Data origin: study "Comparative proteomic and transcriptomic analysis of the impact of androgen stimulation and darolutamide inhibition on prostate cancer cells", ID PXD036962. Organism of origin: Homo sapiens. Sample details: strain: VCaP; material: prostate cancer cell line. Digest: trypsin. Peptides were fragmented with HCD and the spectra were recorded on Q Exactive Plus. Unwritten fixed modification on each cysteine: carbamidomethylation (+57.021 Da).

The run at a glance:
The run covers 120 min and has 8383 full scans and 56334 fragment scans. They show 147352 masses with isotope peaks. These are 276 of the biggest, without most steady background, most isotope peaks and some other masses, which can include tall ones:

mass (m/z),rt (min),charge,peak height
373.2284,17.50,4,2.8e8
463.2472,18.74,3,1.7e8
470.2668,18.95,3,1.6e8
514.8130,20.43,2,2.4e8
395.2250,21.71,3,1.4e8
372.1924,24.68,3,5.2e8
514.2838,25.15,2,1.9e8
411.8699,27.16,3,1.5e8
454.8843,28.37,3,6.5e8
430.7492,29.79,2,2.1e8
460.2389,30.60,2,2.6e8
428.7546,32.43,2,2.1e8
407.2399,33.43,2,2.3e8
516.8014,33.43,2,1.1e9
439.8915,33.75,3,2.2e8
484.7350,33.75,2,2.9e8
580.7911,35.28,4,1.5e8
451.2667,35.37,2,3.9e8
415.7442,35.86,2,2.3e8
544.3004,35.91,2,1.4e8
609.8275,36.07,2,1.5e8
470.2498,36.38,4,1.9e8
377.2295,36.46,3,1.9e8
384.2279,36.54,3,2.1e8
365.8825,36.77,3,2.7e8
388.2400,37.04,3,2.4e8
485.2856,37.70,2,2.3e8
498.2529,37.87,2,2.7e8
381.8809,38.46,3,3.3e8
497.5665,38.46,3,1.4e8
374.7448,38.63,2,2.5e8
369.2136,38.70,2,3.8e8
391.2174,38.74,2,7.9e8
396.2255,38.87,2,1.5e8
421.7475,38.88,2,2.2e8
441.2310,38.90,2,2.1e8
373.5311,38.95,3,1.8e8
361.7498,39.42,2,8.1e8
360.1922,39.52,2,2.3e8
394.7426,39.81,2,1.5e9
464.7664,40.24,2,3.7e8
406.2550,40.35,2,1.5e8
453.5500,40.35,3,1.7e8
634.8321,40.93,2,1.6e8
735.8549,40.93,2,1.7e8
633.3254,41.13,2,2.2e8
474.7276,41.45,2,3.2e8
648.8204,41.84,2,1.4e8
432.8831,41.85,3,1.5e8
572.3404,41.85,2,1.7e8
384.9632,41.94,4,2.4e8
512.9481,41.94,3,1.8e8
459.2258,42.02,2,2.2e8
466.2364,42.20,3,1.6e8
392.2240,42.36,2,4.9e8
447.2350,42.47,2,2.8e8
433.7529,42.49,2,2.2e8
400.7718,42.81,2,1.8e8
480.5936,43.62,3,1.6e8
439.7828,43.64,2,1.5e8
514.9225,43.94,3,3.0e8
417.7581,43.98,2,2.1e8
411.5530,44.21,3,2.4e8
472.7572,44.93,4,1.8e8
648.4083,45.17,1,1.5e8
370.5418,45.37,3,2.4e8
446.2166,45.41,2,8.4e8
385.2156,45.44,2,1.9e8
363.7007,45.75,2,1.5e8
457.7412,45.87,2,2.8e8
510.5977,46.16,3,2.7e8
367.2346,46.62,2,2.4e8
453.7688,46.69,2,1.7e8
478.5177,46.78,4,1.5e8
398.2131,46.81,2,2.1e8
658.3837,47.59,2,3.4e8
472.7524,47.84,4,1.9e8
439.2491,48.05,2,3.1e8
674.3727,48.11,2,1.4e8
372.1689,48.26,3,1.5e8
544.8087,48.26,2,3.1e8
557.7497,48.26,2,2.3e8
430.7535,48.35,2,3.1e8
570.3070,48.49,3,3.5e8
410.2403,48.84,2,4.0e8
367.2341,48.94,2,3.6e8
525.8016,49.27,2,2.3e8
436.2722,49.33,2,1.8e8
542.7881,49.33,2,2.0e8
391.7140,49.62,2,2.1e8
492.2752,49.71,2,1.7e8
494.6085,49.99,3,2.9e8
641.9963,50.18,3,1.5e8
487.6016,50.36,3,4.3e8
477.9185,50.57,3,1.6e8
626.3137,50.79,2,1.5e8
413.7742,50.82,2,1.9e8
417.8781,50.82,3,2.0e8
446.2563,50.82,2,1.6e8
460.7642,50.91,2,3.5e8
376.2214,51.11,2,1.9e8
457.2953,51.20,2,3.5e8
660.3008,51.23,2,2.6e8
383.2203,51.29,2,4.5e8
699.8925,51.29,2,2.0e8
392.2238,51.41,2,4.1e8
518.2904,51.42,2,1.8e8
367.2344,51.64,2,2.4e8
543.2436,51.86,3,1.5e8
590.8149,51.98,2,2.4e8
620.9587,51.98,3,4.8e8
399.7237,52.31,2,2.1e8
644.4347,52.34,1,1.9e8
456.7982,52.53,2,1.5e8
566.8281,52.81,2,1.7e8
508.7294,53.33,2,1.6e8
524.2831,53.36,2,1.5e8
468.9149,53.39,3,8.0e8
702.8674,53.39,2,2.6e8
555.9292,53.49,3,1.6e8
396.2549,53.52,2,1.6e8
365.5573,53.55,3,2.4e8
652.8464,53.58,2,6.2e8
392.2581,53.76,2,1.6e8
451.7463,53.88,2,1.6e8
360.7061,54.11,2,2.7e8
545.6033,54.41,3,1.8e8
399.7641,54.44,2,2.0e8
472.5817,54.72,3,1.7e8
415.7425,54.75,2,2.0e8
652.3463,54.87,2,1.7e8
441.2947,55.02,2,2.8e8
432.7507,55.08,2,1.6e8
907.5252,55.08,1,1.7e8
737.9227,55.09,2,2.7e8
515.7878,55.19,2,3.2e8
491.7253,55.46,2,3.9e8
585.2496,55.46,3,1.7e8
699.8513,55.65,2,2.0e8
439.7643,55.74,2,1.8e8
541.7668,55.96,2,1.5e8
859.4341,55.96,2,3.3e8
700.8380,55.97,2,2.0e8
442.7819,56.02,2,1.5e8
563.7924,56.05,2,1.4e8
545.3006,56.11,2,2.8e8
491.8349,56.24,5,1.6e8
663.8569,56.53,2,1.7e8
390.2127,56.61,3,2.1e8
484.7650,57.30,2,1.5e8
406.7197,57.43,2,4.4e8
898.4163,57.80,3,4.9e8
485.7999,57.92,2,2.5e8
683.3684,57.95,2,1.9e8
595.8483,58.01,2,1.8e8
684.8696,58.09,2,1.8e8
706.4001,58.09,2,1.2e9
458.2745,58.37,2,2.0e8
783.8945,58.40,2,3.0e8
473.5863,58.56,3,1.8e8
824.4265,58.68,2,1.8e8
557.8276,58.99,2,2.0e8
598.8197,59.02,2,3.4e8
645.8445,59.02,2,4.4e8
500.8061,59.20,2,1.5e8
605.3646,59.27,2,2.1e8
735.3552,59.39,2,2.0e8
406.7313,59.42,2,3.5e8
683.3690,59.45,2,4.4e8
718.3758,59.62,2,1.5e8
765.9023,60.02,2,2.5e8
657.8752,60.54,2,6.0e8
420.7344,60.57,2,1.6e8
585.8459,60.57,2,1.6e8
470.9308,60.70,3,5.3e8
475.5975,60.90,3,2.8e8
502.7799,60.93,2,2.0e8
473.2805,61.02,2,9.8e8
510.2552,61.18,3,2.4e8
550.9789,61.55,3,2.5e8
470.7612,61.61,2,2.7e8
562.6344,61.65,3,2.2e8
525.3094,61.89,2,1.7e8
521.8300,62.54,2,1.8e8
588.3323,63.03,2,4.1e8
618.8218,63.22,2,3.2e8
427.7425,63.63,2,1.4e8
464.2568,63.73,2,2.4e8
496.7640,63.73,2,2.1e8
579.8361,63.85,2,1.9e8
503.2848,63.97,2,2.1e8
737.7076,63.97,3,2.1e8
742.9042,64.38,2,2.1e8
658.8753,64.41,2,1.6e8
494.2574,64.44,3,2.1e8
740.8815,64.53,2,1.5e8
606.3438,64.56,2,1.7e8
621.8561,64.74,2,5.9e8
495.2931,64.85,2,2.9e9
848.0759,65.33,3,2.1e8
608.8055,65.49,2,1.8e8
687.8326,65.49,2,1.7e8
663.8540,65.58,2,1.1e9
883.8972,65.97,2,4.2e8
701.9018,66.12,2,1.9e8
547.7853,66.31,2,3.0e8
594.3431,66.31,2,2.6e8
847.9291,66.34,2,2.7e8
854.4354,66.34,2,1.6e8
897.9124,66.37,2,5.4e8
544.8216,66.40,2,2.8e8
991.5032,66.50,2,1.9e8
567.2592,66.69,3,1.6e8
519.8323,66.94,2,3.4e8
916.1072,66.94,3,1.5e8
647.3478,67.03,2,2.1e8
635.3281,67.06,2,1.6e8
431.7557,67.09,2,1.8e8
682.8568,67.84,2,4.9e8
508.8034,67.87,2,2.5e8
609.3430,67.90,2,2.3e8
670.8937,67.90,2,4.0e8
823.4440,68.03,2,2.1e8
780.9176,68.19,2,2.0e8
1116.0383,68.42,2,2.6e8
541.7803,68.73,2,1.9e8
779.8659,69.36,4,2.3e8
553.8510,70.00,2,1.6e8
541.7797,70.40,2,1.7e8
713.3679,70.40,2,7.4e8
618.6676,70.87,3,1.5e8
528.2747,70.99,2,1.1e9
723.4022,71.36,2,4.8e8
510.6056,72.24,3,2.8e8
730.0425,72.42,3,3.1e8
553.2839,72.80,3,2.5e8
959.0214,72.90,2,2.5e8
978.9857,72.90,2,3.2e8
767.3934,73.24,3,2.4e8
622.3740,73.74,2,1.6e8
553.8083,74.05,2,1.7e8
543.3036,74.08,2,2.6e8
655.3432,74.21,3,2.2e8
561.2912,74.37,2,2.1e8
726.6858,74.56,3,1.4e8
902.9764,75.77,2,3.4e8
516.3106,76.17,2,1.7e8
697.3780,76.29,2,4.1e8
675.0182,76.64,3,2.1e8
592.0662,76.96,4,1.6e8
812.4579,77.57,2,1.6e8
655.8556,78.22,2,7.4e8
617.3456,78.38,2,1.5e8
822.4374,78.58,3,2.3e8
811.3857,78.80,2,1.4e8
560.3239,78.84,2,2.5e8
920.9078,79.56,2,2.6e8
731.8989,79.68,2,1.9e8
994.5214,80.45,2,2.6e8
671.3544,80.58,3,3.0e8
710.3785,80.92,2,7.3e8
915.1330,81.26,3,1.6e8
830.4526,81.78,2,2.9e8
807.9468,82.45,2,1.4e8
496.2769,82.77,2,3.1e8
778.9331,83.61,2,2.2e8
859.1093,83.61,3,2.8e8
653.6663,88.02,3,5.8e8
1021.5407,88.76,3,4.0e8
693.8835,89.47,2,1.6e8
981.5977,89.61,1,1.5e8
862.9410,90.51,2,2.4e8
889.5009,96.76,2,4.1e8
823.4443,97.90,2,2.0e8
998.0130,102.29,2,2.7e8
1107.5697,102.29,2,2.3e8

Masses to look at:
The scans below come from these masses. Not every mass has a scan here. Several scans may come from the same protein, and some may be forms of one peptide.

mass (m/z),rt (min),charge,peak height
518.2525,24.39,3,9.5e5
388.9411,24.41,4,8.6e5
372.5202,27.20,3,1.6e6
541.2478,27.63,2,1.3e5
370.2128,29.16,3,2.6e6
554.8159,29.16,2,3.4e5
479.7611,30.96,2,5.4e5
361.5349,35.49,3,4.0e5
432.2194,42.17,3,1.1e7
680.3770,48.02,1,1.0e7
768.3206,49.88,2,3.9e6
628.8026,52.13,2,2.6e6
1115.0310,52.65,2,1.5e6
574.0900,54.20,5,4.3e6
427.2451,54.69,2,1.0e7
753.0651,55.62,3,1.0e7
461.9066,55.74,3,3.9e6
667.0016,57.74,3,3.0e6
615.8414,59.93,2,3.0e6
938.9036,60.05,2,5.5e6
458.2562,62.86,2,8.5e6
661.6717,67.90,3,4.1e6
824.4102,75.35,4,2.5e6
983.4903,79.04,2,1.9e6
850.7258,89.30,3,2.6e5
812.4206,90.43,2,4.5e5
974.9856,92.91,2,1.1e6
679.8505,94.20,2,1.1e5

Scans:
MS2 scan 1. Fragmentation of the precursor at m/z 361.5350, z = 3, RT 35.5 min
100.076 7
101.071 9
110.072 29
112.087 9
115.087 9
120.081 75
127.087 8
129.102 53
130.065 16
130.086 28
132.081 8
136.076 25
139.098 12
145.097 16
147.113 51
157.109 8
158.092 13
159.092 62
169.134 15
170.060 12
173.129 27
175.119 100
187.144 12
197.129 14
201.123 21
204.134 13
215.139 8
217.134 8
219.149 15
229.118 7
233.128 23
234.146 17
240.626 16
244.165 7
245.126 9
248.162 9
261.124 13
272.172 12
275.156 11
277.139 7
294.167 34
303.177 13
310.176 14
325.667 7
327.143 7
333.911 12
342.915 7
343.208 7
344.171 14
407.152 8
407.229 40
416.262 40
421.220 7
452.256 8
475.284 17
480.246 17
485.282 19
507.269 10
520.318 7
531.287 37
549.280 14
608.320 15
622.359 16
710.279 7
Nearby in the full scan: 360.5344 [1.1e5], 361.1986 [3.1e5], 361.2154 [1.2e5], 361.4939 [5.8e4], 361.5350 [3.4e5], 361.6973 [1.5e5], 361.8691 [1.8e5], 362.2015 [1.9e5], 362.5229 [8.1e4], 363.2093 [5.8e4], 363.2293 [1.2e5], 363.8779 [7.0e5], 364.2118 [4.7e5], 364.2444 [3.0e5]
Peak annotations: 147.113 (y1+) | 310.176 (y2+) | 407.229 (y3+) | 294.167 (b2+) | 480.246 (b3+) | 240.626 (b3++) | 129.102 (y1-H2O+) | 130.086 (y1-NH3+) | 277.139 (b2-NH3+) | 452.256 (a3+) | 110.072 (H immonium) | 112.087 (R-NH3 immonium) | 136.076 (Y immonium) | 159.092 (W immonium)
Matches:
1. RHWPVPYK - very high

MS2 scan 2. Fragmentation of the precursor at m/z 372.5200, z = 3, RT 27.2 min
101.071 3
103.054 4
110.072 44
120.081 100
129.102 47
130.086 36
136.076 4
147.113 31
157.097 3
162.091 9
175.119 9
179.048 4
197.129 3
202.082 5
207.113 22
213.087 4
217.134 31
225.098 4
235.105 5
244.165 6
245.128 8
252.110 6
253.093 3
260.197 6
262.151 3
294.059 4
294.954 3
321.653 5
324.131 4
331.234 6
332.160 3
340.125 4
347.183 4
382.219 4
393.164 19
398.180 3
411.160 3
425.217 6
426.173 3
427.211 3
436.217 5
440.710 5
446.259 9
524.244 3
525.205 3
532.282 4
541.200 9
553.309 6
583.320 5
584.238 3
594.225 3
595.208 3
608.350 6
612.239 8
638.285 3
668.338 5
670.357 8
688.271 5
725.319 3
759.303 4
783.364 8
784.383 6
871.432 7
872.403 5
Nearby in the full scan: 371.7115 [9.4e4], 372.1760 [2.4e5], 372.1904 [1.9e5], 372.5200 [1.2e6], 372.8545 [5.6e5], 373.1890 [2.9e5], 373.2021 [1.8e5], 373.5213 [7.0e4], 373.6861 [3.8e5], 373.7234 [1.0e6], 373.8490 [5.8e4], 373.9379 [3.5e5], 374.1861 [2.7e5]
Peak annotations: 147.113 (y1+) | 446.259 (y4+) | 871.432 (y7+) | 436.217 (y7++) | 245.128 (b2+) | 783.364 (b6+) | 129.102 (y1-H2O+) | 130.086 (y1-NH3+) | 427.211 (y7-H2O++) | 217.134 (a2+) | 120.081 (F immonium) | 136.076 (Y immonium)
Matches:
1. MLFDYLADK - moderate

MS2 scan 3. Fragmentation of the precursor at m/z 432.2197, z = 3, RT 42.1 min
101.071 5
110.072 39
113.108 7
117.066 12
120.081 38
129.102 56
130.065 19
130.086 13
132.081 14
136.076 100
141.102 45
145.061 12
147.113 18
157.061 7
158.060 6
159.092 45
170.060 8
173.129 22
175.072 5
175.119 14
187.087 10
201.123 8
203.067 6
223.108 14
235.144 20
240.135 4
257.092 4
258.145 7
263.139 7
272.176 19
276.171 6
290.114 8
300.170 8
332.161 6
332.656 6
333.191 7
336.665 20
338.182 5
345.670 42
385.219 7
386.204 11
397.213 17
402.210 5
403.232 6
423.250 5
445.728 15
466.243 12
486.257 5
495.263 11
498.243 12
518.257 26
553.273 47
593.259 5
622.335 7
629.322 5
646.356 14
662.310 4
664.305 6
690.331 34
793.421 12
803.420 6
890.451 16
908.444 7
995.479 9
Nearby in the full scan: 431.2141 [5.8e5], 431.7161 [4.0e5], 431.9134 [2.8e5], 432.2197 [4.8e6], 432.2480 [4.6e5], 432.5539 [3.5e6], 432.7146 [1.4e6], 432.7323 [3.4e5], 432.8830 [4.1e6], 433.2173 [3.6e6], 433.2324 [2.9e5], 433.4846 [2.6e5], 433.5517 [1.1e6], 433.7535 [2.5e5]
Peak annotations: 147.113 (y1+) | 403.232 (y3+) | 518.257 (y4+) | 646.356 (y5+) | 793.421 (y6+) | 397.213 (y6++) | 908.444 (y7+) | 995.479 (y8+) | 498.243 (y8++) | 300.170 (b2+) | 129.102 (y1-H2O+) | 130.086 (y1-NH3+) | 258.145 (y2-NH3+) | 385.219 (y3-H2O+) | 386.204 (y3-NH3+) | 629.322 (y5-NH3+) | 272.176 (a2+) | 101.071 (Q immonium) | 120.081 (F immonium) | 159.092 (W immonium)
Matches:
1. LWSDFKDQQK - very high
Likely interfering peptide: GSYVSIHSSGFR, 3+, precursor 432.88. Ions: 145.061 (b2+) | 175.119 (y1+) | 466.243 (y4+) | 553.273 (y5+) | 690.331 (y6+) | 803.420 (y7+) | 890.451 (y8+)

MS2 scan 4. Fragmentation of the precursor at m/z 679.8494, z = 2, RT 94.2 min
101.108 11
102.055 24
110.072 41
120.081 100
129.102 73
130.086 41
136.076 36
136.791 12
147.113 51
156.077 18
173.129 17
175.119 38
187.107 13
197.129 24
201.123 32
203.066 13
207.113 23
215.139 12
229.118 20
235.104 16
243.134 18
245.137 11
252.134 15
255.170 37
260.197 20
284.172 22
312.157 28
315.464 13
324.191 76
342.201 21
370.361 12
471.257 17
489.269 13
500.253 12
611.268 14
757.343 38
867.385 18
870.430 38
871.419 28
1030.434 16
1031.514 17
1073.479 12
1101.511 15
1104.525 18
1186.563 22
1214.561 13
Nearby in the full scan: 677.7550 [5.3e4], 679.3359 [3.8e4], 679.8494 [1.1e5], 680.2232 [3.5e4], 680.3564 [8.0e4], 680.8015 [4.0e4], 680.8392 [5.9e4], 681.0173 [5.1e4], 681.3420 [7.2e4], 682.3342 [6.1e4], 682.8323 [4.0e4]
Peak annotations: 147.113 (y1+) | 284.172 (y2+) | 500.253 (y4+) | 757.343 (y6+) | 870.430 (y7+) | 1104.525 (y9+) | 255.170 (b2+) | 342.201 (b3+) | 489.269 (b4+) | 129.102 (y1-H2O+) | 130.086 (y1-NH3+) | 611.268 (y5-NH3+) | 324.191 (b3-H2O+) | 471.257 (b4-H2O+) | 173.129 (int. LS-CO) | 201.123 (int. LS) | 215.139 (int. LE-CO) | 243.134 (int. LE) | 101.108 (K immonium) | 102.055 (E immonium) | 110.072 (H immonium) | 120.081 (F immonium)
Matches:
1. [+27.9949]-LLSFLEQSEHK - high

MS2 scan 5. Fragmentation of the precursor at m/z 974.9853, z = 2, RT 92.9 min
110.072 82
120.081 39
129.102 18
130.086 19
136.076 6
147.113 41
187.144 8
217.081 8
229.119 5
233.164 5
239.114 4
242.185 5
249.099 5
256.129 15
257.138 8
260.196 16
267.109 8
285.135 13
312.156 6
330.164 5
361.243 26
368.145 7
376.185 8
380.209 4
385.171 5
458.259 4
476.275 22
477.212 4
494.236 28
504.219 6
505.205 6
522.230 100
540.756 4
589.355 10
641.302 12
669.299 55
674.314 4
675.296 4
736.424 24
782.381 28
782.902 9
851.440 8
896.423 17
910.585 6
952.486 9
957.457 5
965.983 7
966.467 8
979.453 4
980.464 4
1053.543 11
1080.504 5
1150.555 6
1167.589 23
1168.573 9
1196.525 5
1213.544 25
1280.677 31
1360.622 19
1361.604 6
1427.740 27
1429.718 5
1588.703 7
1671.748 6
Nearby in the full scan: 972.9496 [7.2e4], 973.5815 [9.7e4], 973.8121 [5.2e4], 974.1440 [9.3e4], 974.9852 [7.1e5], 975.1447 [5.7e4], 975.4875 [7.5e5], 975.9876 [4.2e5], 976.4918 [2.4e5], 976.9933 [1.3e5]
Peak annotations: 147.113 (y1+) | 260.196 (y2+) | 361.243 (y3+) | 476.275 (y4+) | 589.355 (y5+) | 736.424 (y6+) | 1053.543 (y9+) | 1167.589 (y10+) | 1280.677 (y11+) | 1427.740 (y12+) | 782.902 (y13++) | 256.129 (b2+) | 385.171 (b3+) | 522.230 (b4+) | 669.299 (b5+) | 782.381 (b6+) | 896.423 (b7+) | 1213.544 (b10+) | 1360.622 (b11+) | 129.102 (y1-H2O+) | 130.086 (y1-NH3+) | 242.185 (y2-H2O+) | 458.259 (y4-H2O+) | 1150.555 (y10-NH3+) | 368.145 (b3-NH3+) | 504.219 (b4-H2O+) | 505.205 (b4-NH3+) | 979.453 (b8-H2O+) | 1080.504 (b9-H2O+) | 540.756 (b9-H2O++) | 1196.525 (b10-NH3+) | 1671.748 (b14-H2O+) | 494.236 (a4+) | 641.302 (a5+) | 965.983 (parent-H2O++) | 966.467 (parent-NH3++) | 217.081 (int. TD) | 229.119 (int. LD) | 239.114 (int. EH-CO) | 249.099 (int. EH-H2O) | 257.138 (int. HF-CO) | 267.109 (int. EH) | 285.135 (int. HF) | 312.156 (int. LDT-H2O) | 330.164 (int. LDT) | 376.185 (int. DFL) | 110.072 (H immonium) | 120.081 (F immonium) | 980.464 (b8-H2O+ isotope)
Matches:
1. [+27.9949]-LNEHFLNTTDFLDTIK - moderate

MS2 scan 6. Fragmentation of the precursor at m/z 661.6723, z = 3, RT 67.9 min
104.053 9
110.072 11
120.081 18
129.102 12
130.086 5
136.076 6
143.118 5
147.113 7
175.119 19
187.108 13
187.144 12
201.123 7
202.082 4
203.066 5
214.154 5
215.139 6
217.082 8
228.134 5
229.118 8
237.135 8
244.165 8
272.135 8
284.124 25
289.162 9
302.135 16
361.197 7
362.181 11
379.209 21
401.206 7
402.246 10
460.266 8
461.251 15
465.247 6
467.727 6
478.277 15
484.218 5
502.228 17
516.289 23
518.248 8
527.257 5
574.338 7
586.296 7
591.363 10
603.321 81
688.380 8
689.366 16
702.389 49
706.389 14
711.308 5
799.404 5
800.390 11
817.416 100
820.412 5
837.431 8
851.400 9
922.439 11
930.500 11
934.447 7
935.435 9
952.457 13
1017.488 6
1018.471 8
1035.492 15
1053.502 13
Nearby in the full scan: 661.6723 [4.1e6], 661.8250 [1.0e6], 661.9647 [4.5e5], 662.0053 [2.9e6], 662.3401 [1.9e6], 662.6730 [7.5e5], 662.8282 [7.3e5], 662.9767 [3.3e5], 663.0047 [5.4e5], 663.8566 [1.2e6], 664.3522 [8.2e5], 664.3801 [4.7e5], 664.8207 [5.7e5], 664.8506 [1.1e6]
Peak annotations: 175.119 (y1+) | 289.162 (y2+) | 402.246 (y3+) | 516.289 (y4+) | 603.321 (y5+) | 702.389 (y6+) | 817.416 (y7+) | 930.500 (y8+) | 379.209 (b3+) | 478.277 (b4+) | 591.363 (b5+) | 706.389 (b6+) | 837.431 (b7+) | 952.457 (b8+) | 1053.502 (b9+) | 527.257 (b9++) | 272.135 (y2-NH3+) | 586.296 (y5-NH3+) | 799.404 (y7-H2O+) | 800.390 (y7-NH3+) | 361.197 (b3-H2O+) | 362.181 (b3-NH3+) | 460.266 (b4-H2O+) | 461.251 (b4-NH3+) | 574.338 (b5-NH3+) | 688.380 (b6-H2O+) | 689.366 (b6-NH3+) | 934.447 (b8-H2O+) | 935.435 (b8-NH3+) | 467.727 (b8-H2O++) | 1035.492 (b9-H2O+) | 518.248 (b9-H2O++) | 214.154 (a2+) | 187.108 (int. VS) | 187.144 (int. TI-CO) | 201.123 (int. ID-CO) | 202.082 (int. SN) | 215.139 (int. TI) | 217.082 (int. DT) | 228.134 (int. NL) | 229.118 (int. ID) | 237.135 (int. HV) | 284.124 (int. DVS-H2O) | 302.135 (int. DVS) | 465.247 (int. HVID) | 104.053 (M immonium) | 110.072 (H immonium)
Matches:
1. QIHVIDMDTIDVSNLNR - very high

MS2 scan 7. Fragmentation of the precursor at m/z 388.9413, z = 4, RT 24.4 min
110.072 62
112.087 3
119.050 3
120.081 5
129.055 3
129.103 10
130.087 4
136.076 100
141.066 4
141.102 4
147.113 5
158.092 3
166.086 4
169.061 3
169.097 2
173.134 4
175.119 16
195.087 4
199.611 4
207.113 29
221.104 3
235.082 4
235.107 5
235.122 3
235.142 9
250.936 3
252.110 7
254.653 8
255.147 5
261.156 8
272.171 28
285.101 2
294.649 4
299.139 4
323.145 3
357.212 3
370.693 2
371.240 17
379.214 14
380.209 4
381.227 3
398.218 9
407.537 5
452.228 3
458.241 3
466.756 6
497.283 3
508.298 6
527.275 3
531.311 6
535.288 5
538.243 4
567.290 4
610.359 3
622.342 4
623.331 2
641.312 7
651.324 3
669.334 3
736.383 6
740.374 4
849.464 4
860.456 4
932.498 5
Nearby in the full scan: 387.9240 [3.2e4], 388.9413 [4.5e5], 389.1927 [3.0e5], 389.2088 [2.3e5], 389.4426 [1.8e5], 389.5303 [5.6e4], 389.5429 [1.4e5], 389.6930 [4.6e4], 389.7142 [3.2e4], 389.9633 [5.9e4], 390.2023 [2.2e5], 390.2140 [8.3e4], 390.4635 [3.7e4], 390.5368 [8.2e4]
Peak annotations: 175.119 (y1+) | 272.171 (y2+) | 371.240 (y3+) | 508.298 (y4+) | 254.653 (y4++) | 622.342 (y5+) | 736.383 (y6+) | 849.464 (y7+) | 567.290 (y9++) | 235.107 (b2+) | 158.092 (y1-NH3+) | 255.147 (y2-NH3+) | 932.498 (y8-CH4SO+) | 535.288 (y9-CH4SO++) | 207.113 (a2+) | 252.110 (int. NH) | 285.101 (int. HM[+15.9949]) | 323.145 (int. ANH) | 110.072 (H immonium) | 112.087 (R-NH3 immonium) | 136.076 (Y immonium)
Matches:
1. AYANHM[+15.9949]INNHVPR - very high

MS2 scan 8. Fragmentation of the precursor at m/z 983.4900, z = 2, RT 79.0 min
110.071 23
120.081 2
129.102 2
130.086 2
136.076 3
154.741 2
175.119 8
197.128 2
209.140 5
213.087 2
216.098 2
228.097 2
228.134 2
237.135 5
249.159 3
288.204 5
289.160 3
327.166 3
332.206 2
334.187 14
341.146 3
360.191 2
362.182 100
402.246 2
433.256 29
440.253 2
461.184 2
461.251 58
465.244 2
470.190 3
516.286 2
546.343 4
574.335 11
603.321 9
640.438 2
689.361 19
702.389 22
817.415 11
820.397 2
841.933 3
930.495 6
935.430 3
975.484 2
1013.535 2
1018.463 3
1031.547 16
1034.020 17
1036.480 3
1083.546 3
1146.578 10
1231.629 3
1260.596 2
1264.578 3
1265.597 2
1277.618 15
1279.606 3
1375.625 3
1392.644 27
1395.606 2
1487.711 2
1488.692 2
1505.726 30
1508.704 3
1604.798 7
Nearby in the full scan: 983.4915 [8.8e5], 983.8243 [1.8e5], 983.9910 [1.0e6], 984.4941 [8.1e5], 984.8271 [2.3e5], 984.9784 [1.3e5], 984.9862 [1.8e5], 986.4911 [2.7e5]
Compared with scan 6, this peptide measures about 17.03 Da lighter. Shared peaks include that scan's y1+, y2+, y3+, y4+, y5+, y6+, y7+ and y8+. Moved by the same mass: that scan's b3+ to 362.182, b4+ to 461.251, b5+ to 574.335, b6+ to 689.361, b7+ to 820.397.
Peak annotations: 175.119 (y1+) | 289.160 (y2+) | 402.246 (y3+) | 516.286 (y4+) | 603.321 (y5+) | 702.389 (y6+) | 817.415 (y7+) | 930.495 (y8+) | 1031.547 (y9+) | 1146.578 (y10+) | 1277.618 (y11+) | 1392.644 (y12+) | 1505.726 (y13+) | 1604.798 (y14+) | 362.182 (b3+) | 461.251 (b4+) | 574.335 (b5+) | 689.361 (b6+) | 820.397 (b7+) | 935.430 (b8+) | 1036.480 (b9+) | 1264.578 (b11+) | 1013.535 (y9-H2O+) | 1260.596 (y11-NH3+) | 1375.625 (y12-NH3+) | 1487.711 (y13-H2O+) | 1488.692 (y13-NH3+) | 1018.463 (b9-H2O+) | 197.128 (a2+) | 334.187 (a3+) | 433.256 (a4+) | 546.343 (a5+) | 209.140 (int. HV-CO) | 228.134 (int. NL) | 237.135 (int. HV) | 465.244 (int. HVID) | 110.071 (H immonium)
Matches:
1. [-17.0265]-QIHVIDMDTIDVSNLNR - very high

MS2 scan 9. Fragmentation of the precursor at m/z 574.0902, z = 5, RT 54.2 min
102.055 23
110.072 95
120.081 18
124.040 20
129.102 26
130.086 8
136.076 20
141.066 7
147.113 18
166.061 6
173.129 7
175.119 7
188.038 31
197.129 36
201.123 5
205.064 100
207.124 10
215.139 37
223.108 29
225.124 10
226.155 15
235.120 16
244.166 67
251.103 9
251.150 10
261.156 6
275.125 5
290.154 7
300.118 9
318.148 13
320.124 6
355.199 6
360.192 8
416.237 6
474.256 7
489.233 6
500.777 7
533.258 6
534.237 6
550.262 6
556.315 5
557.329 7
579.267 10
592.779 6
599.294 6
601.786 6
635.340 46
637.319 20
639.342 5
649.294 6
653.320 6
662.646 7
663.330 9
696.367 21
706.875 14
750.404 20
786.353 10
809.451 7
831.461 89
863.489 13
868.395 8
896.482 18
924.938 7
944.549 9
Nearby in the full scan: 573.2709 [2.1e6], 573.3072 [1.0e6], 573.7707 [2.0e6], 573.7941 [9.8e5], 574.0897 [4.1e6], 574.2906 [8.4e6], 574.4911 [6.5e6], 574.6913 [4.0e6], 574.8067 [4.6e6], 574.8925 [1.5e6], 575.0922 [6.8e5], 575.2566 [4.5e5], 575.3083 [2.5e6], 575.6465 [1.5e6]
Peak annotations: 147.113 (y1+) | 244.166 (y2+) | 474.256 (y4+) | 637.319 (y5+) | 750.404 (y6+) | 863.489 (y7+) | 500.777 (y8++) | 706.875 (y12++) | 129.102 (y1-H2O+) | 130.086 (y1-NH3+) | 226.155 (y2-H2O+) | 355.199 (y3-H2O+) | 225.124 (b2-H2O+) | 649.294 (b6-H2O+) | 786.353 (b7-H2O+) | 601.786 (b11-H2O++) | 868.395 (b16-H2O++) | 924.938 (b17-H2O++) | 102.055 (a1+) | 215.139 (a2+) | 300.118 (int. PSD) | 550.262 (int. PSDIH) | 110.072 (H immonium) | 120.081 (F immonium) | 136.076 (Y immonium)
Matches:
1. ELESAHHPFTAPHPSDIHLLYTEPK - high

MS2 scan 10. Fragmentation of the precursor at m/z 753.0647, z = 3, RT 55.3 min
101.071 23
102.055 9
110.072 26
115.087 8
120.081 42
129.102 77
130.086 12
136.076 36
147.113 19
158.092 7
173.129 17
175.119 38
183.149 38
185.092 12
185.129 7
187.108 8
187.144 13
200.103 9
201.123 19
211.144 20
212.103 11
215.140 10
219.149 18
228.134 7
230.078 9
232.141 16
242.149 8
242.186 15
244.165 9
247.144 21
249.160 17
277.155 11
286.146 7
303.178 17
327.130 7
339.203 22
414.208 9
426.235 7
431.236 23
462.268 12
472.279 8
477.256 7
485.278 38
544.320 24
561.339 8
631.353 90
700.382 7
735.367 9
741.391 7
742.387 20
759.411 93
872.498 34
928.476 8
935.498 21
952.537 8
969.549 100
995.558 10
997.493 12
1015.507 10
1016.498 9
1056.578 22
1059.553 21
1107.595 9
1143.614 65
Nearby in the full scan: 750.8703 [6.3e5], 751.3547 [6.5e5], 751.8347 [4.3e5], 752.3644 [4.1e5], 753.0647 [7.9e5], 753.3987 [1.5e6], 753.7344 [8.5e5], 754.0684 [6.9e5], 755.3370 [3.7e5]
Peak annotations: 175.119 (y1+) | 303.178 (y2+) | 431.236 (y3+) | 544.320 (y4+) | 631.353 (y5+) | 759.411 (y6+) | 872.498 (y7+) | 969.549 (y8+) | 485.278 (y8++) | 1056.578 (y9+) | 1143.614 (y10+) | 242.186 (b2+) | 472.279 (b4+) | 700.382 (b6+) | 928.476 (b8+) | 1015.507 (b9+) | 158.092 (y1-NH3+) | 414.208 (y3-NH3+) | 742.387 (y6-NH3+) | 997.493 (b9-H2O+) | 173.129 (int. SL-CO) | 183.149 (int. PL-CO) | 185.092 (int. SP) | 187.108 (int. SV) | 187.144 (int. TI-CO) | 201.123 (int. SL) | 211.144 (int. PL) | 215.140 (int. TI) | 230.078 (int. DN) | 242.149 (int. LQ) | 339.203 (int. PLQ) | 426.235 (int. SPLQ) | 101.071 (Q immonium) | 102.055 (E immonium)
Matches:
1. LKETIDNNSVSSPLQSLQQR - very high

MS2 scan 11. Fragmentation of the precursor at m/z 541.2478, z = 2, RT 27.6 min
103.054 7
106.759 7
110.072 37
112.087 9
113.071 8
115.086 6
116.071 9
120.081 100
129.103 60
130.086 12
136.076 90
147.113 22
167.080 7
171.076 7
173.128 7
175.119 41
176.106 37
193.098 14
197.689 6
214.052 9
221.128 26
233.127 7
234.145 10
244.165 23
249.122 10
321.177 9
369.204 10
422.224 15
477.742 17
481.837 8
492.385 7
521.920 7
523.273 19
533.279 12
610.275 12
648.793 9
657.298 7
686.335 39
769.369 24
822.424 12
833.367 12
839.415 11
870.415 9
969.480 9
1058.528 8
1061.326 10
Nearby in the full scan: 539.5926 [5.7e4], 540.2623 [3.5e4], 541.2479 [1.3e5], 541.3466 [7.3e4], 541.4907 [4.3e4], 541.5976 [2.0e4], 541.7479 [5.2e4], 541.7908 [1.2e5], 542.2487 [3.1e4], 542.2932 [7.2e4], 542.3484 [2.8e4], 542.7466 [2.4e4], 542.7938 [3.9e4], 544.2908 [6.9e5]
Peak annotations: 147.113 (y1+) | 234.145 (y2+) | 321.177 (y3+) | 422.224 (y4+) | 523.273 (y5+) | 686.335 (y6+) | 833.367 (y7+) | 249.122 (b2+) | 129.103 (y1-H2O+) | 130.086 (y1-NH3+) | 769.369 (y7-CH4SO+) | 870.415 (y8-CH4SO+) | 221.128 (a2+) | 120.081 (F immonium) | 136.076 (Y immonium)
Matches:
1. FTM[+15.9949]YTTSSK - very high

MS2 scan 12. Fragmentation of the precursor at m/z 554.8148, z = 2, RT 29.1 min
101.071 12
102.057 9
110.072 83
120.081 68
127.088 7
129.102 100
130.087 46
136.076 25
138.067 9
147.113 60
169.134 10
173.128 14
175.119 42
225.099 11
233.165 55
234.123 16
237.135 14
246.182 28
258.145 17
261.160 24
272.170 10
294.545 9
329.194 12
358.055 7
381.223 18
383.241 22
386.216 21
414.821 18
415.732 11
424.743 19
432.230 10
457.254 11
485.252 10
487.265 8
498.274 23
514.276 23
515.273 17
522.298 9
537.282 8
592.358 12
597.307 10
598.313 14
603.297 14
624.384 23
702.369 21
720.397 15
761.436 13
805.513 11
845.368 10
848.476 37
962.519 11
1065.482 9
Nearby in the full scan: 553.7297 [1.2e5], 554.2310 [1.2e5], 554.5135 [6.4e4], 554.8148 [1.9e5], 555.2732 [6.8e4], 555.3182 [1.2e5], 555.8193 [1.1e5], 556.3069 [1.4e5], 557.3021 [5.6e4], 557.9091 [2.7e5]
Peak annotations: 147.113 (y1+) | 246.182 (y2+) | 383.241 (y3+) | 624.384 (y5+) | 761.436 (y6+) | 381.223 (y6++) | 848.476 (y7+) | 424.743 (y7++) | 498.274 (y8++) | 261.160 (b2+) | 485.252 (b4+) | 432.230 (b7++) | 962.519 (b8+) | 129.102 (y1-H2O+) | 130.087 (y1-NH3+) | 415.732 (y7-H2O++) | 234.123 (b4-H2O++) | 233.165 (a2+) | 457.254 (a4+) | 225.099 (int. SH) | 237.135 (int. HV) | 101.071 (Q immonium) | 110.072 (H immonium) | 120.081 (F immonium)
Matches:
1. IFSHLQHVK - very high

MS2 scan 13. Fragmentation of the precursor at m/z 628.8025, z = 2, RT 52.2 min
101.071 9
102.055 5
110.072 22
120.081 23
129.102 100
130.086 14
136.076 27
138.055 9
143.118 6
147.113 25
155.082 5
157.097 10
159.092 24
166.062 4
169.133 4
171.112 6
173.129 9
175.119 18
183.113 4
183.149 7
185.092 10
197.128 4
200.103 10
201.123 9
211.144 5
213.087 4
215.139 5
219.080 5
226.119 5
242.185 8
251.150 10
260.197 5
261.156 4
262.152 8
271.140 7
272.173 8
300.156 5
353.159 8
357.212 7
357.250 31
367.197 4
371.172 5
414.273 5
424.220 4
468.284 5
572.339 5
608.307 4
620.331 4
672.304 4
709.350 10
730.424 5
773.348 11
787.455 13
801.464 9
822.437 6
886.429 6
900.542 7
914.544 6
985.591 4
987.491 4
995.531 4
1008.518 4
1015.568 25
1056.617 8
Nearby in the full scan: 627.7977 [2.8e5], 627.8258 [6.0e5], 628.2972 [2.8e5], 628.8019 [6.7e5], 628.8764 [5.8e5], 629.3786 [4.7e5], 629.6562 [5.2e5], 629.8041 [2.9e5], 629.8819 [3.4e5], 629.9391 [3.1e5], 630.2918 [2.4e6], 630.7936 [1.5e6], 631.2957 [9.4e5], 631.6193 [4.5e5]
Peak annotations: 147.113 (y1+) | 261.156 (y3+) | 424.220 (y4+) | 672.304 (y6+) | 773.348 (y7+) | 886.429 (y8+) | 185.092 (b2+) | 371.172 (b3+) | 129.102 (y1-H2O+) | 130.086 (y1-NH3+) | 608.307 (y6-CH4SO+) | 709.350 (y7-CH4SO+) | 822.437 (y8-CH4SO+) | 1008.518 (y9-CH4SO+) | 353.159 (b3-H2O+) | 157.097 (a2+) | 136.076 (Y immonium) | 159.092 (W immonium)
Matches:
1. PSWITTM[+15.9949]YGGK - very high

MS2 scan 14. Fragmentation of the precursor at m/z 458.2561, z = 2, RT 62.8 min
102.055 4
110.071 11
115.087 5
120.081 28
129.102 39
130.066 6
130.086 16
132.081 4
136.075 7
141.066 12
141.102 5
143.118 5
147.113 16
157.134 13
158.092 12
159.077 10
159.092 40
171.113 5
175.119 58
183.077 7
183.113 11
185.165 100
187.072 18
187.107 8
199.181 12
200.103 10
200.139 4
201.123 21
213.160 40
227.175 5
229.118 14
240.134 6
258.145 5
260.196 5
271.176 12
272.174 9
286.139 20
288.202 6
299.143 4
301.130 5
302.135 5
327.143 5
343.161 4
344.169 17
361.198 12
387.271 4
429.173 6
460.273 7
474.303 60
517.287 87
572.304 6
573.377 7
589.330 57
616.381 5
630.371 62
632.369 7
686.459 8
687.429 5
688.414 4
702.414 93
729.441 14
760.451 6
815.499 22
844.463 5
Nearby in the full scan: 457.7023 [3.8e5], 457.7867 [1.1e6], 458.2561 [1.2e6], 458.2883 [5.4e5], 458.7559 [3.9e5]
Peak annotations: 175.119 (y1+) | 361.198 (y2+) | 517.287 (y4+) | 630.371 (y5+) | 729.441 (y6+) | 844.463 (y7+) | 187.072 (b2+) | 286.139 (b3+) | 158.092 (y1-NH3+) | 344.169 (y2-NH3+) | 159.077 (a2+) | 258.145 (a3+) | 159.092 (W immonium)
Matches:
1. ADVLGVWR - very high

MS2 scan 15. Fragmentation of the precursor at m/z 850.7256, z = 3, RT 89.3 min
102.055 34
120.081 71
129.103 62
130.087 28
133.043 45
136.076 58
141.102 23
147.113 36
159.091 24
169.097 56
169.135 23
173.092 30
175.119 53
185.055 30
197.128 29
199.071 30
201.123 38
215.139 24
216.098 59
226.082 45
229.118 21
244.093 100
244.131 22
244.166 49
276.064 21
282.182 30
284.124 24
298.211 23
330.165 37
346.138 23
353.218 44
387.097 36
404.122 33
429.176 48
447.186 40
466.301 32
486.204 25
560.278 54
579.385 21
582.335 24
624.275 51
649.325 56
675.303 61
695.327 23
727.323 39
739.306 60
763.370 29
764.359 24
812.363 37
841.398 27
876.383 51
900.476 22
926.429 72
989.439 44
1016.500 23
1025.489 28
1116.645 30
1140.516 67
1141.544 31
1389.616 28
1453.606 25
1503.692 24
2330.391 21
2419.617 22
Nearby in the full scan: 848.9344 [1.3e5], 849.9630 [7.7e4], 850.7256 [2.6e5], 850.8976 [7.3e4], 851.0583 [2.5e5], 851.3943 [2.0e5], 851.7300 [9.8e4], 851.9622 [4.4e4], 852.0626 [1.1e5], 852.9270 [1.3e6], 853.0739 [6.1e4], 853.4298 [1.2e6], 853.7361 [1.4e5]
Peak annotations: 175.119 (y1+) | 624.275 (y5+) | 739.306 (y6+) | 989.439 (y8+) | 727.323 (y12++) | 1016.500 (y18++) | 244.093 (b2+) | 404.122 (b3+) | 560.278 (y5-CH4SO+) | 812.363 (y7-CH4SO+) | 675.303 (y11-NH3++) | 226.082 (b2-H2O+) | 387.097 (b3-NH3+) | 216.098 (a2+) | 282.182 (int. PAL) | 284.124 (int. DPA) | 298.211 (int. LAL) | 353.218 (int. PALA) | 466.301 (int. PALAL) | 579.385 (int. PALALL) | 102.055 (E immonium) | 133.043 (C(cam) immonium) | 136.076 (Y immonium)
Matches:
1. NECDPALALLSDYVLHN[+0.9840]SNTM[+15.9949]R - high

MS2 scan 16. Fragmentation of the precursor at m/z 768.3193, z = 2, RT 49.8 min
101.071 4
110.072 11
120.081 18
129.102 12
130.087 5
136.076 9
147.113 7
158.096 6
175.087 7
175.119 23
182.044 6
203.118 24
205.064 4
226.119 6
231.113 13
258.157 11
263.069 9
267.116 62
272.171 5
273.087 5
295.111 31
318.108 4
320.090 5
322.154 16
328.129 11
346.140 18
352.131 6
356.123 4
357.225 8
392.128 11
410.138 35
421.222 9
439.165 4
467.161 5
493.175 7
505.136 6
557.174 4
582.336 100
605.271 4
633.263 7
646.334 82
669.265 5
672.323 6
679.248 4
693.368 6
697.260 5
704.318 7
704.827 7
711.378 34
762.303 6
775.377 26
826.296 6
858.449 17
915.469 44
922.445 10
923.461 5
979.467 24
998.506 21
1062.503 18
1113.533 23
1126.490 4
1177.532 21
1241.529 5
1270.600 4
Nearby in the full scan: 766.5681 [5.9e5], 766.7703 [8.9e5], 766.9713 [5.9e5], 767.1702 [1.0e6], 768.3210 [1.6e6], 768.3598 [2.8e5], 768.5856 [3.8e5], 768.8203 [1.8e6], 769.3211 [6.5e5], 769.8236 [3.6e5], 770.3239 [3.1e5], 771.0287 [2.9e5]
Peak annotations: 175.119 (y1+) | 322.154 (y2+) | 421.222 (y3+) | 646.334 (y5+) | 775.377 (y6+) | 922.445 (y7+) | 979.467 (y8+) | 557.174 (b4+) | 258.157 (y2-CH4SO+) | 357.225 (y3-CH4SO+) | 582.336 (y5-CH4SO+) | 711.378 (y6-CH4SO+) | 858.449 (y7-CH4SO+) | 915.469 (y8-CH4SO+) | 101.071 (Q immonium) | 120.081 (F immonium)
Matches:
1. MFDM[+31.9898]GFEPQVM[+15.9949]R - moderate
2. M[+31.9898]FDMGFEPQVM[+15.9949]R - very low
Localization is not certain.

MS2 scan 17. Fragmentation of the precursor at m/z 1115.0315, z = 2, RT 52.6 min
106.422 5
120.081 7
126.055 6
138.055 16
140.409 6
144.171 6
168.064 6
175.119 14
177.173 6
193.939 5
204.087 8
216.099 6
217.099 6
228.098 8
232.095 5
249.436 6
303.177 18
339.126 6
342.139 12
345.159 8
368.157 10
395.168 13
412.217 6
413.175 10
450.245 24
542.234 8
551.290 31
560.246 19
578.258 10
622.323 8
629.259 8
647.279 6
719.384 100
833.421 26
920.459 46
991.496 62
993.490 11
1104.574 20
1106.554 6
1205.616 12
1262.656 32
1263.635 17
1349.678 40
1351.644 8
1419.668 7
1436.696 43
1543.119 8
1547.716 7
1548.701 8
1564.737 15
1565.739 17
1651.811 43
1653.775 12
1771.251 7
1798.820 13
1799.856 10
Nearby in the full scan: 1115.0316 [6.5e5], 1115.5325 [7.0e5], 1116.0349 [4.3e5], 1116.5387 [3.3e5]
Peak annotations: 175.119 (y1+) | 303.177 (y2+) | 450.245 (y3+) | 551.290 (y4+) | 622.323 (y5+) | 719.384 (y6+) | 833.421 (y7+) | 920.459 (y8+) | 991.496 (y9+) | 1104.574 (y10+) | 1205.616 (y11+) | 1262.656 (y12+) | 1349.678 (y13+) | 1436.696 (y14+) | 1651.811 (y16+) | 578.258 (b7+) | 1419.668 (y14-NH3+) | 1547.716 (y15-NH3+) | 342.139 (b5-H2O+) | 413.175 (b6-H2O+) | 560.246 (b7-H2O+) | 647.279 (b8-H2O+) | 216.099 (int. SQ) | 120.081 (F immonium)
Matches:
1. GAGSSAFSQSSGTLASNPATFQR - very high

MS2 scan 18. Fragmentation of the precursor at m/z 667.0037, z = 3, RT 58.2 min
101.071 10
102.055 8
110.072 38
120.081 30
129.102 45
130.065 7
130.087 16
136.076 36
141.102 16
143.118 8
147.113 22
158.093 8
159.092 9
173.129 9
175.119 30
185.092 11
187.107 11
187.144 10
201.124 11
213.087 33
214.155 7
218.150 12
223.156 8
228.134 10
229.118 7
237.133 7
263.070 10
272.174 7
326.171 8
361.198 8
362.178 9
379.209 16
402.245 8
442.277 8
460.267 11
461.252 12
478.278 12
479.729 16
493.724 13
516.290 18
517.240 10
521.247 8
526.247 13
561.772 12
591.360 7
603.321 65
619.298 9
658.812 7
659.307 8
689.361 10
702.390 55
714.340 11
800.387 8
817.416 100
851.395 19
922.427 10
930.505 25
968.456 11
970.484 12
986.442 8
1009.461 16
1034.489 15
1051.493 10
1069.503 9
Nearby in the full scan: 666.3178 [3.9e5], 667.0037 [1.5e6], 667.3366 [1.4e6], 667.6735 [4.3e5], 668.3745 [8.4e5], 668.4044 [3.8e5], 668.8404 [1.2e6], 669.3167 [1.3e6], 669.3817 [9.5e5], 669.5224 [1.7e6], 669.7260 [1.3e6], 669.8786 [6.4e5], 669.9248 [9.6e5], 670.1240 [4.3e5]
Relative to scan 6, the neutral mass is about 15.99 Da heavier. The peaks in common include scan 6's b5+, y1+, y3+, y4+, y5+, y6+, y7+ and y8+. Shifted by that mass: that scan's b8+ to 968.456, b9+ to 1069.503.
Peak annotations: 175.119 (y1+) | 402.245 (y3+) | 516.290 (y4+) | 603.321 (y5+) | 702.390 (y6+) | 817.416 (y7+) | 930.505 (y8+) | 379.209 (b3+) | 478.278 (b4+) | 591.360 (b5+) | 968.456 (b8+) | 1069.503 (b9+) | 158.093 (y1-NH3+) | 800.387 (y7-NH3+) | 361.198 (b3-H2O+) | 460.267 (b4-H2O+) | 461.252 (b4-NH3+) | 689.361 (b6-NH3+) | 1051.493 (b9-H2O+) | 526.247 (b9-H2O++) | 101.071 (a1+) | 214.155 (a2+) | 187.107 (int. VS) | 201.124 (int. ID-CO) | 228.134 (int. NL) | 229.118 (int. ID) | 237.133 (int. HV) | 263.070 (int. DM[+15.9949]) | 110.072 (H immonium)
Matches:
1. QIHVIDM[+15.9949]DTIDVSNLNR - very high

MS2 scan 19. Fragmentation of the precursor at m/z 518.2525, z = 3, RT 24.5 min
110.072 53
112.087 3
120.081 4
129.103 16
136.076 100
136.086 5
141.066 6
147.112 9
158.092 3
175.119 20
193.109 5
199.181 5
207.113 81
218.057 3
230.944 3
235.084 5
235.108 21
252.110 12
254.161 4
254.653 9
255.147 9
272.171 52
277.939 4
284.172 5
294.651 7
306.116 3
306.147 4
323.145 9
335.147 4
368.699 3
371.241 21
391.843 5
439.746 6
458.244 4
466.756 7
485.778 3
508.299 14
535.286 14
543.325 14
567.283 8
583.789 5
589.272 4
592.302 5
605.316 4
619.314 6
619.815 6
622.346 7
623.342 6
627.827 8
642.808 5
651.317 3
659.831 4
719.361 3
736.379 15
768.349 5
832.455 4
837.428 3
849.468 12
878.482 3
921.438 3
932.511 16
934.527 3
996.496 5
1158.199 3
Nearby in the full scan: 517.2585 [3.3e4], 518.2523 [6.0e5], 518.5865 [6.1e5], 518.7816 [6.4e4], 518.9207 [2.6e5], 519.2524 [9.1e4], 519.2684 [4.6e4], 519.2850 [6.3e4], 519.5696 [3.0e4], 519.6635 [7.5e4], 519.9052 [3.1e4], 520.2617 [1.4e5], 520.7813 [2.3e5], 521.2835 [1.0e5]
The same neutral mass as scan 7, at another charge and at about the same time. The peaks in common include scan 7's y2+, y3+, y4+, y4++, y5+, y6+, y7+ and y9++.
Peak annotations: 175.119 (y1+) | 272.171 (y2+) | 371.241 (y3+) | 508.299 (y4+) | 254.653 (y4++) | 622.346 (y5+) | 736.379 (y6+) | 368.699 (y6++) | 849.468 (y7+) | 996.496 (y8+) | 567.283 (y9++) | 659.831 (y11++) | 235.108 (b2+) | 306.147 (b3+) | 158.092 (y1-NH3+) | 254.161 (y2-H2O+) | 255.147 (y2-NH3+) | 605.316 (y5-NH3+) | 719.361 (y6-NH3+) | 832.455 (y7-NH3+) | 932.511 (y8-CH4SO+) | 535.286 (y9-CH4SO++) | 627.827 (y11-CH4SO++) | 651.317 (y11-NH3++) | 207.113 (a2+) | 252.110 (int. NH) | 323.145 (int. ANH) | 110.072 (H immonium) | 112.087 (R-NH3 immonium) | 136.076 (Y immonium)
Matches:
1. AYANHM[+15.9949]INNHVPR - very high

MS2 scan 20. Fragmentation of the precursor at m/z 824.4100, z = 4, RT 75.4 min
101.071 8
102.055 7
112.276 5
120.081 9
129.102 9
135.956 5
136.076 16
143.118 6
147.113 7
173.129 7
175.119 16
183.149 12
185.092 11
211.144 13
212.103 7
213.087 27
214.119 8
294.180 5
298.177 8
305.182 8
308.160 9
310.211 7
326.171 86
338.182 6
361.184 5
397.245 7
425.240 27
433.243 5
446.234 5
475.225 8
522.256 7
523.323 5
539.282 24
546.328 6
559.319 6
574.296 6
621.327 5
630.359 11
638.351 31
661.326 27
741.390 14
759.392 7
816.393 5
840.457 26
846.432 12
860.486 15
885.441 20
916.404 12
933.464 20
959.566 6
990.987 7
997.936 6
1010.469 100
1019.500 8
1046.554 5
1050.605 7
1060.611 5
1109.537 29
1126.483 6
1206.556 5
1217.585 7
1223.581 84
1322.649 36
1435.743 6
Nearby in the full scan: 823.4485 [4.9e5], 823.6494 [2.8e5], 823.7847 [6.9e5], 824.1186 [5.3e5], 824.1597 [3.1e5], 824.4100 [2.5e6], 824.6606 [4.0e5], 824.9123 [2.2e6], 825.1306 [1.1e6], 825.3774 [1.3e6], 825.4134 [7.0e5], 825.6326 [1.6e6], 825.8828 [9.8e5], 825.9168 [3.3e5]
Peak annotations: 175.119 (y1+) | 338.182 (y2+) | 885.441 (y14++) | 990.987 (y16++) | 1019.500 (y17++) | 933.464 (y15-H2O++) | 102.055 (a1+) | 101.071 (Q immonium) | 120.081 (F immonium) | 136.076 (Y immonium)
Matches:
1. EYQPHVIVSTTGPNPFTTLTDRELEEYR picked at isotope +2 - low

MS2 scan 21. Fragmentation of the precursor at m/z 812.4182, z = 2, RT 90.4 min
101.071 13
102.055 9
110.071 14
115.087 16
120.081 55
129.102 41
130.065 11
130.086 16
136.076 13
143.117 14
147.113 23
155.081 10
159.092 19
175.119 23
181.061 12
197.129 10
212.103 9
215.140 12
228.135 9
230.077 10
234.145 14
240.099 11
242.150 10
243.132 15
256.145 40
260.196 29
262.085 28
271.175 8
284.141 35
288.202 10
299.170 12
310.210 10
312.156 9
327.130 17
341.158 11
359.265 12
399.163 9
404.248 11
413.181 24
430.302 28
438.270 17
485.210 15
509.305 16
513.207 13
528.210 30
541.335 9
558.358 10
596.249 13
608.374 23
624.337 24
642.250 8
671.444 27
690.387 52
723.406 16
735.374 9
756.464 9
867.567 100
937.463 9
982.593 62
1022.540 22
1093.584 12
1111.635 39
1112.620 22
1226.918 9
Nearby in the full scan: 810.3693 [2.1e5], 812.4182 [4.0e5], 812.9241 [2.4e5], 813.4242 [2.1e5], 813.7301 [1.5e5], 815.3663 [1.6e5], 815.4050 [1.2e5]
Peak annotations: 147.113 (y1+) | 260.196 (y2+) | 359.265 (y3+) | 430.302 (y4+) | 558.358 (y5+) | 671.444 (y6+) | 867.567 (y8+) | 982.593 (y9+) | 1111.635 (y10+) | 230.077 (b3+) | 327.130 (b4+) | 513.207 (b5+) | 642.250 (b6+) | 129.102 (y1-H2O+) | 130.086 (y1-NH3+) | 541.335 (y5-NH3+) | 485.210 (a5+) | 212.103 (int. GGP) | 299.170 (int. QAV) | 310.210 (int. PVL) | 312.156 (int. DPV) | 341.158 (int. GPW) | 413.181 (int. PWE) | 438.270 (int. PVLQ) | 509.305 (int. PVLQA) | 528.210 (int. PWED) | 608.374 (int. PVLQAV) | 101.071 (Q immonium) | 102.055 (E immonium) | 159.092 (W immonium)
Matches:
1. DGGPWEDPVLQAVLK - high

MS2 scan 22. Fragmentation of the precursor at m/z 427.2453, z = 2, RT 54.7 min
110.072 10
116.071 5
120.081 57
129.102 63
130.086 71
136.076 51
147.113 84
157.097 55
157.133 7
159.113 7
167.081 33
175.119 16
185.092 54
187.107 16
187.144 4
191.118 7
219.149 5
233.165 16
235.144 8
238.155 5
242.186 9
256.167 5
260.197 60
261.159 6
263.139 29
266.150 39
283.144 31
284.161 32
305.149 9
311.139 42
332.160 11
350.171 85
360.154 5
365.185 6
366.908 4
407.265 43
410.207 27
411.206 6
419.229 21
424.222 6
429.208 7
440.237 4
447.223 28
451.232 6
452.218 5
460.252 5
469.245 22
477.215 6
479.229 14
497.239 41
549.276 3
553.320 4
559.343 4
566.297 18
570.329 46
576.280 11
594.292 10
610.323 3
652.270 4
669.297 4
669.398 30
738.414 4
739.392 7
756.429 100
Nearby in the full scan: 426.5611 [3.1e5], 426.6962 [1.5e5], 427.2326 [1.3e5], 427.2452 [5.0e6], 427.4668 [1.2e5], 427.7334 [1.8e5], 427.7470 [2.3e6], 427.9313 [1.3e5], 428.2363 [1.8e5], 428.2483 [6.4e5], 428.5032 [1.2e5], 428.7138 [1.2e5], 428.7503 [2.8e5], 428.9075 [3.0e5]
Peak annotations: 147.113 (y1+) | 260.197 (y2+) | 407.265 (y3+) | 570.329 (y4+) | 669.398 (y5+) | 756.429 (y6+) | 185.092 (b2+) | 284.161 (b3+) | 447.223 (b4+) | 594.292 (b5+) | 129.102 (y1-H2O+) | 130.086 (y1-NH3+) | 242.186 (y2-H2O+) | 738.414 (y6-H2O+) | 167.081 (b2-H2O+) | 266.150 (b3-H2O+) | 576.280 (b5-H2O+) | 157.097 (a2+) | 256.167 (a3+) | 419.229 (a4+) | 566.297 (a5+) | 159.113 (int. SV-CO) | 187.107 (int. SV) | 233.165 (int. FI-CO) | 235.144 (int. VY-CO) | 261.159 (int. FI) | 263.139 (int. VY) | 283.144 (int. YF-CO) | 311.139 (int. YF) | 332.160 (int. SVY-H2O) | 350.171 (int. SVY) | 410.207 (int. VYF) | 424.222 (int. YFI) | 497.239 (int. SVYF) | 120.081 (F immonium) | 136.076 (Y immonium)
Matches:
1. PSVYFIK - very high

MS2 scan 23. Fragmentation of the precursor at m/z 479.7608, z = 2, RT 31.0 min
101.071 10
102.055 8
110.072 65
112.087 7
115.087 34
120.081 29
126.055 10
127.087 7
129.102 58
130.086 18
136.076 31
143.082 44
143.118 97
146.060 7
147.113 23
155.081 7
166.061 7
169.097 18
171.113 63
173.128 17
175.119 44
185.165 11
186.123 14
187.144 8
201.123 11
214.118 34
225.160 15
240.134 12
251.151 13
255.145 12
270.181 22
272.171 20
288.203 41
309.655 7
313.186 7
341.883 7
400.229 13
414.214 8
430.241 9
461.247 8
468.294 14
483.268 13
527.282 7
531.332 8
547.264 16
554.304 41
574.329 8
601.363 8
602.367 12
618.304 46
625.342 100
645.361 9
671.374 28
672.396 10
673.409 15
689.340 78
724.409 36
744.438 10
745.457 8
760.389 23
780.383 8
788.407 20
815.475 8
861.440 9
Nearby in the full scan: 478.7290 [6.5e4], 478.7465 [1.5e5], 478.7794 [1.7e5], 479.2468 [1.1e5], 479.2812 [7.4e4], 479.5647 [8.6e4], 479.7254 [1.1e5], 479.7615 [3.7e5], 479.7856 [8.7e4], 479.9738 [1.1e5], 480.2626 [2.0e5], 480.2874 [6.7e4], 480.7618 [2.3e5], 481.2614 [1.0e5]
Peak annotations: 175.119 (y1+) | 272.171 (y2+) | 400.229 (y3+) | 547.264 (y4+) | 618.304 (y5+) | 309.655 (y5++) | 689.340 (y6+) | 788.407 (y7+) | 171.113 (b2+) | 270.181 (b3+) | 255.145 (y2-NH3+) | 483.268 (y4-CH4SO+) | 554.304 (y5-CH4SO+) | 625.342 (y6-CH4SO+) | 724.409 (y7-CH4SO+) | 143.118 (a2+) | 101.071 (Q immonium) | 112.087 (R-NH3 immonium)
Matches:
1. GLVAAM[+15.9949]QPR - very high

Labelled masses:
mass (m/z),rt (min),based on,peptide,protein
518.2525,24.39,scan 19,AYANHM[+15.9949]INNHVPR,POGZ
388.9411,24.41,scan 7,AYANHM[+15.9949]INNHVPR,POGZ
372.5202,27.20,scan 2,MLFDYLADK (uncertain),"EIF3E, if the peptide is right"
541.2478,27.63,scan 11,FTM[+15.9949]YTTSSK,DENND4A
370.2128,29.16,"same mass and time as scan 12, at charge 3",IFSHLQHVK,CA12
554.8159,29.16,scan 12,IFSHLQHVK,CA12
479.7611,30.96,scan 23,GLVAAM[+15.9949]QPR,PSMD2
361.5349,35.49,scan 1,RHWPVPYK,CLN5
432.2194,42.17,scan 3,LWSDFKDQQK,DDX46
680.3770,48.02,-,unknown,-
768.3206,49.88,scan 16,MFDM[+31.9898]GFEPQVM[+15.9949]R (site uncertain),DDX46
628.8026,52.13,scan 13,PSWITTM[+15.9949]YGGK,PRCP
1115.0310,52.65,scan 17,GAGSSAFSQSSGTLASNPATFQR,DERPC
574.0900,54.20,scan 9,ELESAHHPFTAPHPSDIHLLYTEPK,DARS2
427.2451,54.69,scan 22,PSVYFIK,SPIN1 (or a close relative)
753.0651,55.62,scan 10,LKETIDNNSVSSPLQSLQQR,EIF3E
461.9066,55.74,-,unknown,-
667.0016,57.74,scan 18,QIHVIDM[+15.9949]DTIDVSNLNR,UBA3
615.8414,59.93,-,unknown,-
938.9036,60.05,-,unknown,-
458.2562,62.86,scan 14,ADVLGVWR,MED13
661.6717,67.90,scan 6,QIHVIDMDTIDVSNLNR,UBA3
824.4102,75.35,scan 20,EYQPHVIVSTTGPNPFTTLTDRELEEYR picked at isotope +2 (uncertain),"ADD1, if the peptide is right"
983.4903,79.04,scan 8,[-17.0265]-QIHVIDMDTIDVSNLNR,UBA3
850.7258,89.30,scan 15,NECDPALALLSDYVLHN[+0.9840]SNTM[+15.9949]R,PSMD2
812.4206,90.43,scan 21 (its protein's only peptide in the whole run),DGGPWEDPVLQAVLK,ZNF654 (rests on one peptide)
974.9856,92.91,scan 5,[+27.9949]-LNEHFLNTTDFLDTIK (uncertain),"IDH2, if the peptide is right"
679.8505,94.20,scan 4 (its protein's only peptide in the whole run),[+27.9949]-LLSFLEQSEHK,UIMC1 (rests on one peptide)

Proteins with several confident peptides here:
- Scans 3 and 16: 2 peptides of Probable ATP-dependent RNA helicase DDX46 (DDX46, Q7L014). These scans cover residues 534-545 and 752-761 of its 1031 residues.
- Scans 15 and 23: 2 peptides of 26S proteasome non-ATPase regulatory subunit 2 (PSMD2, Q13200). These scans cover residues 457-478 and 820-828 of its 908 residues.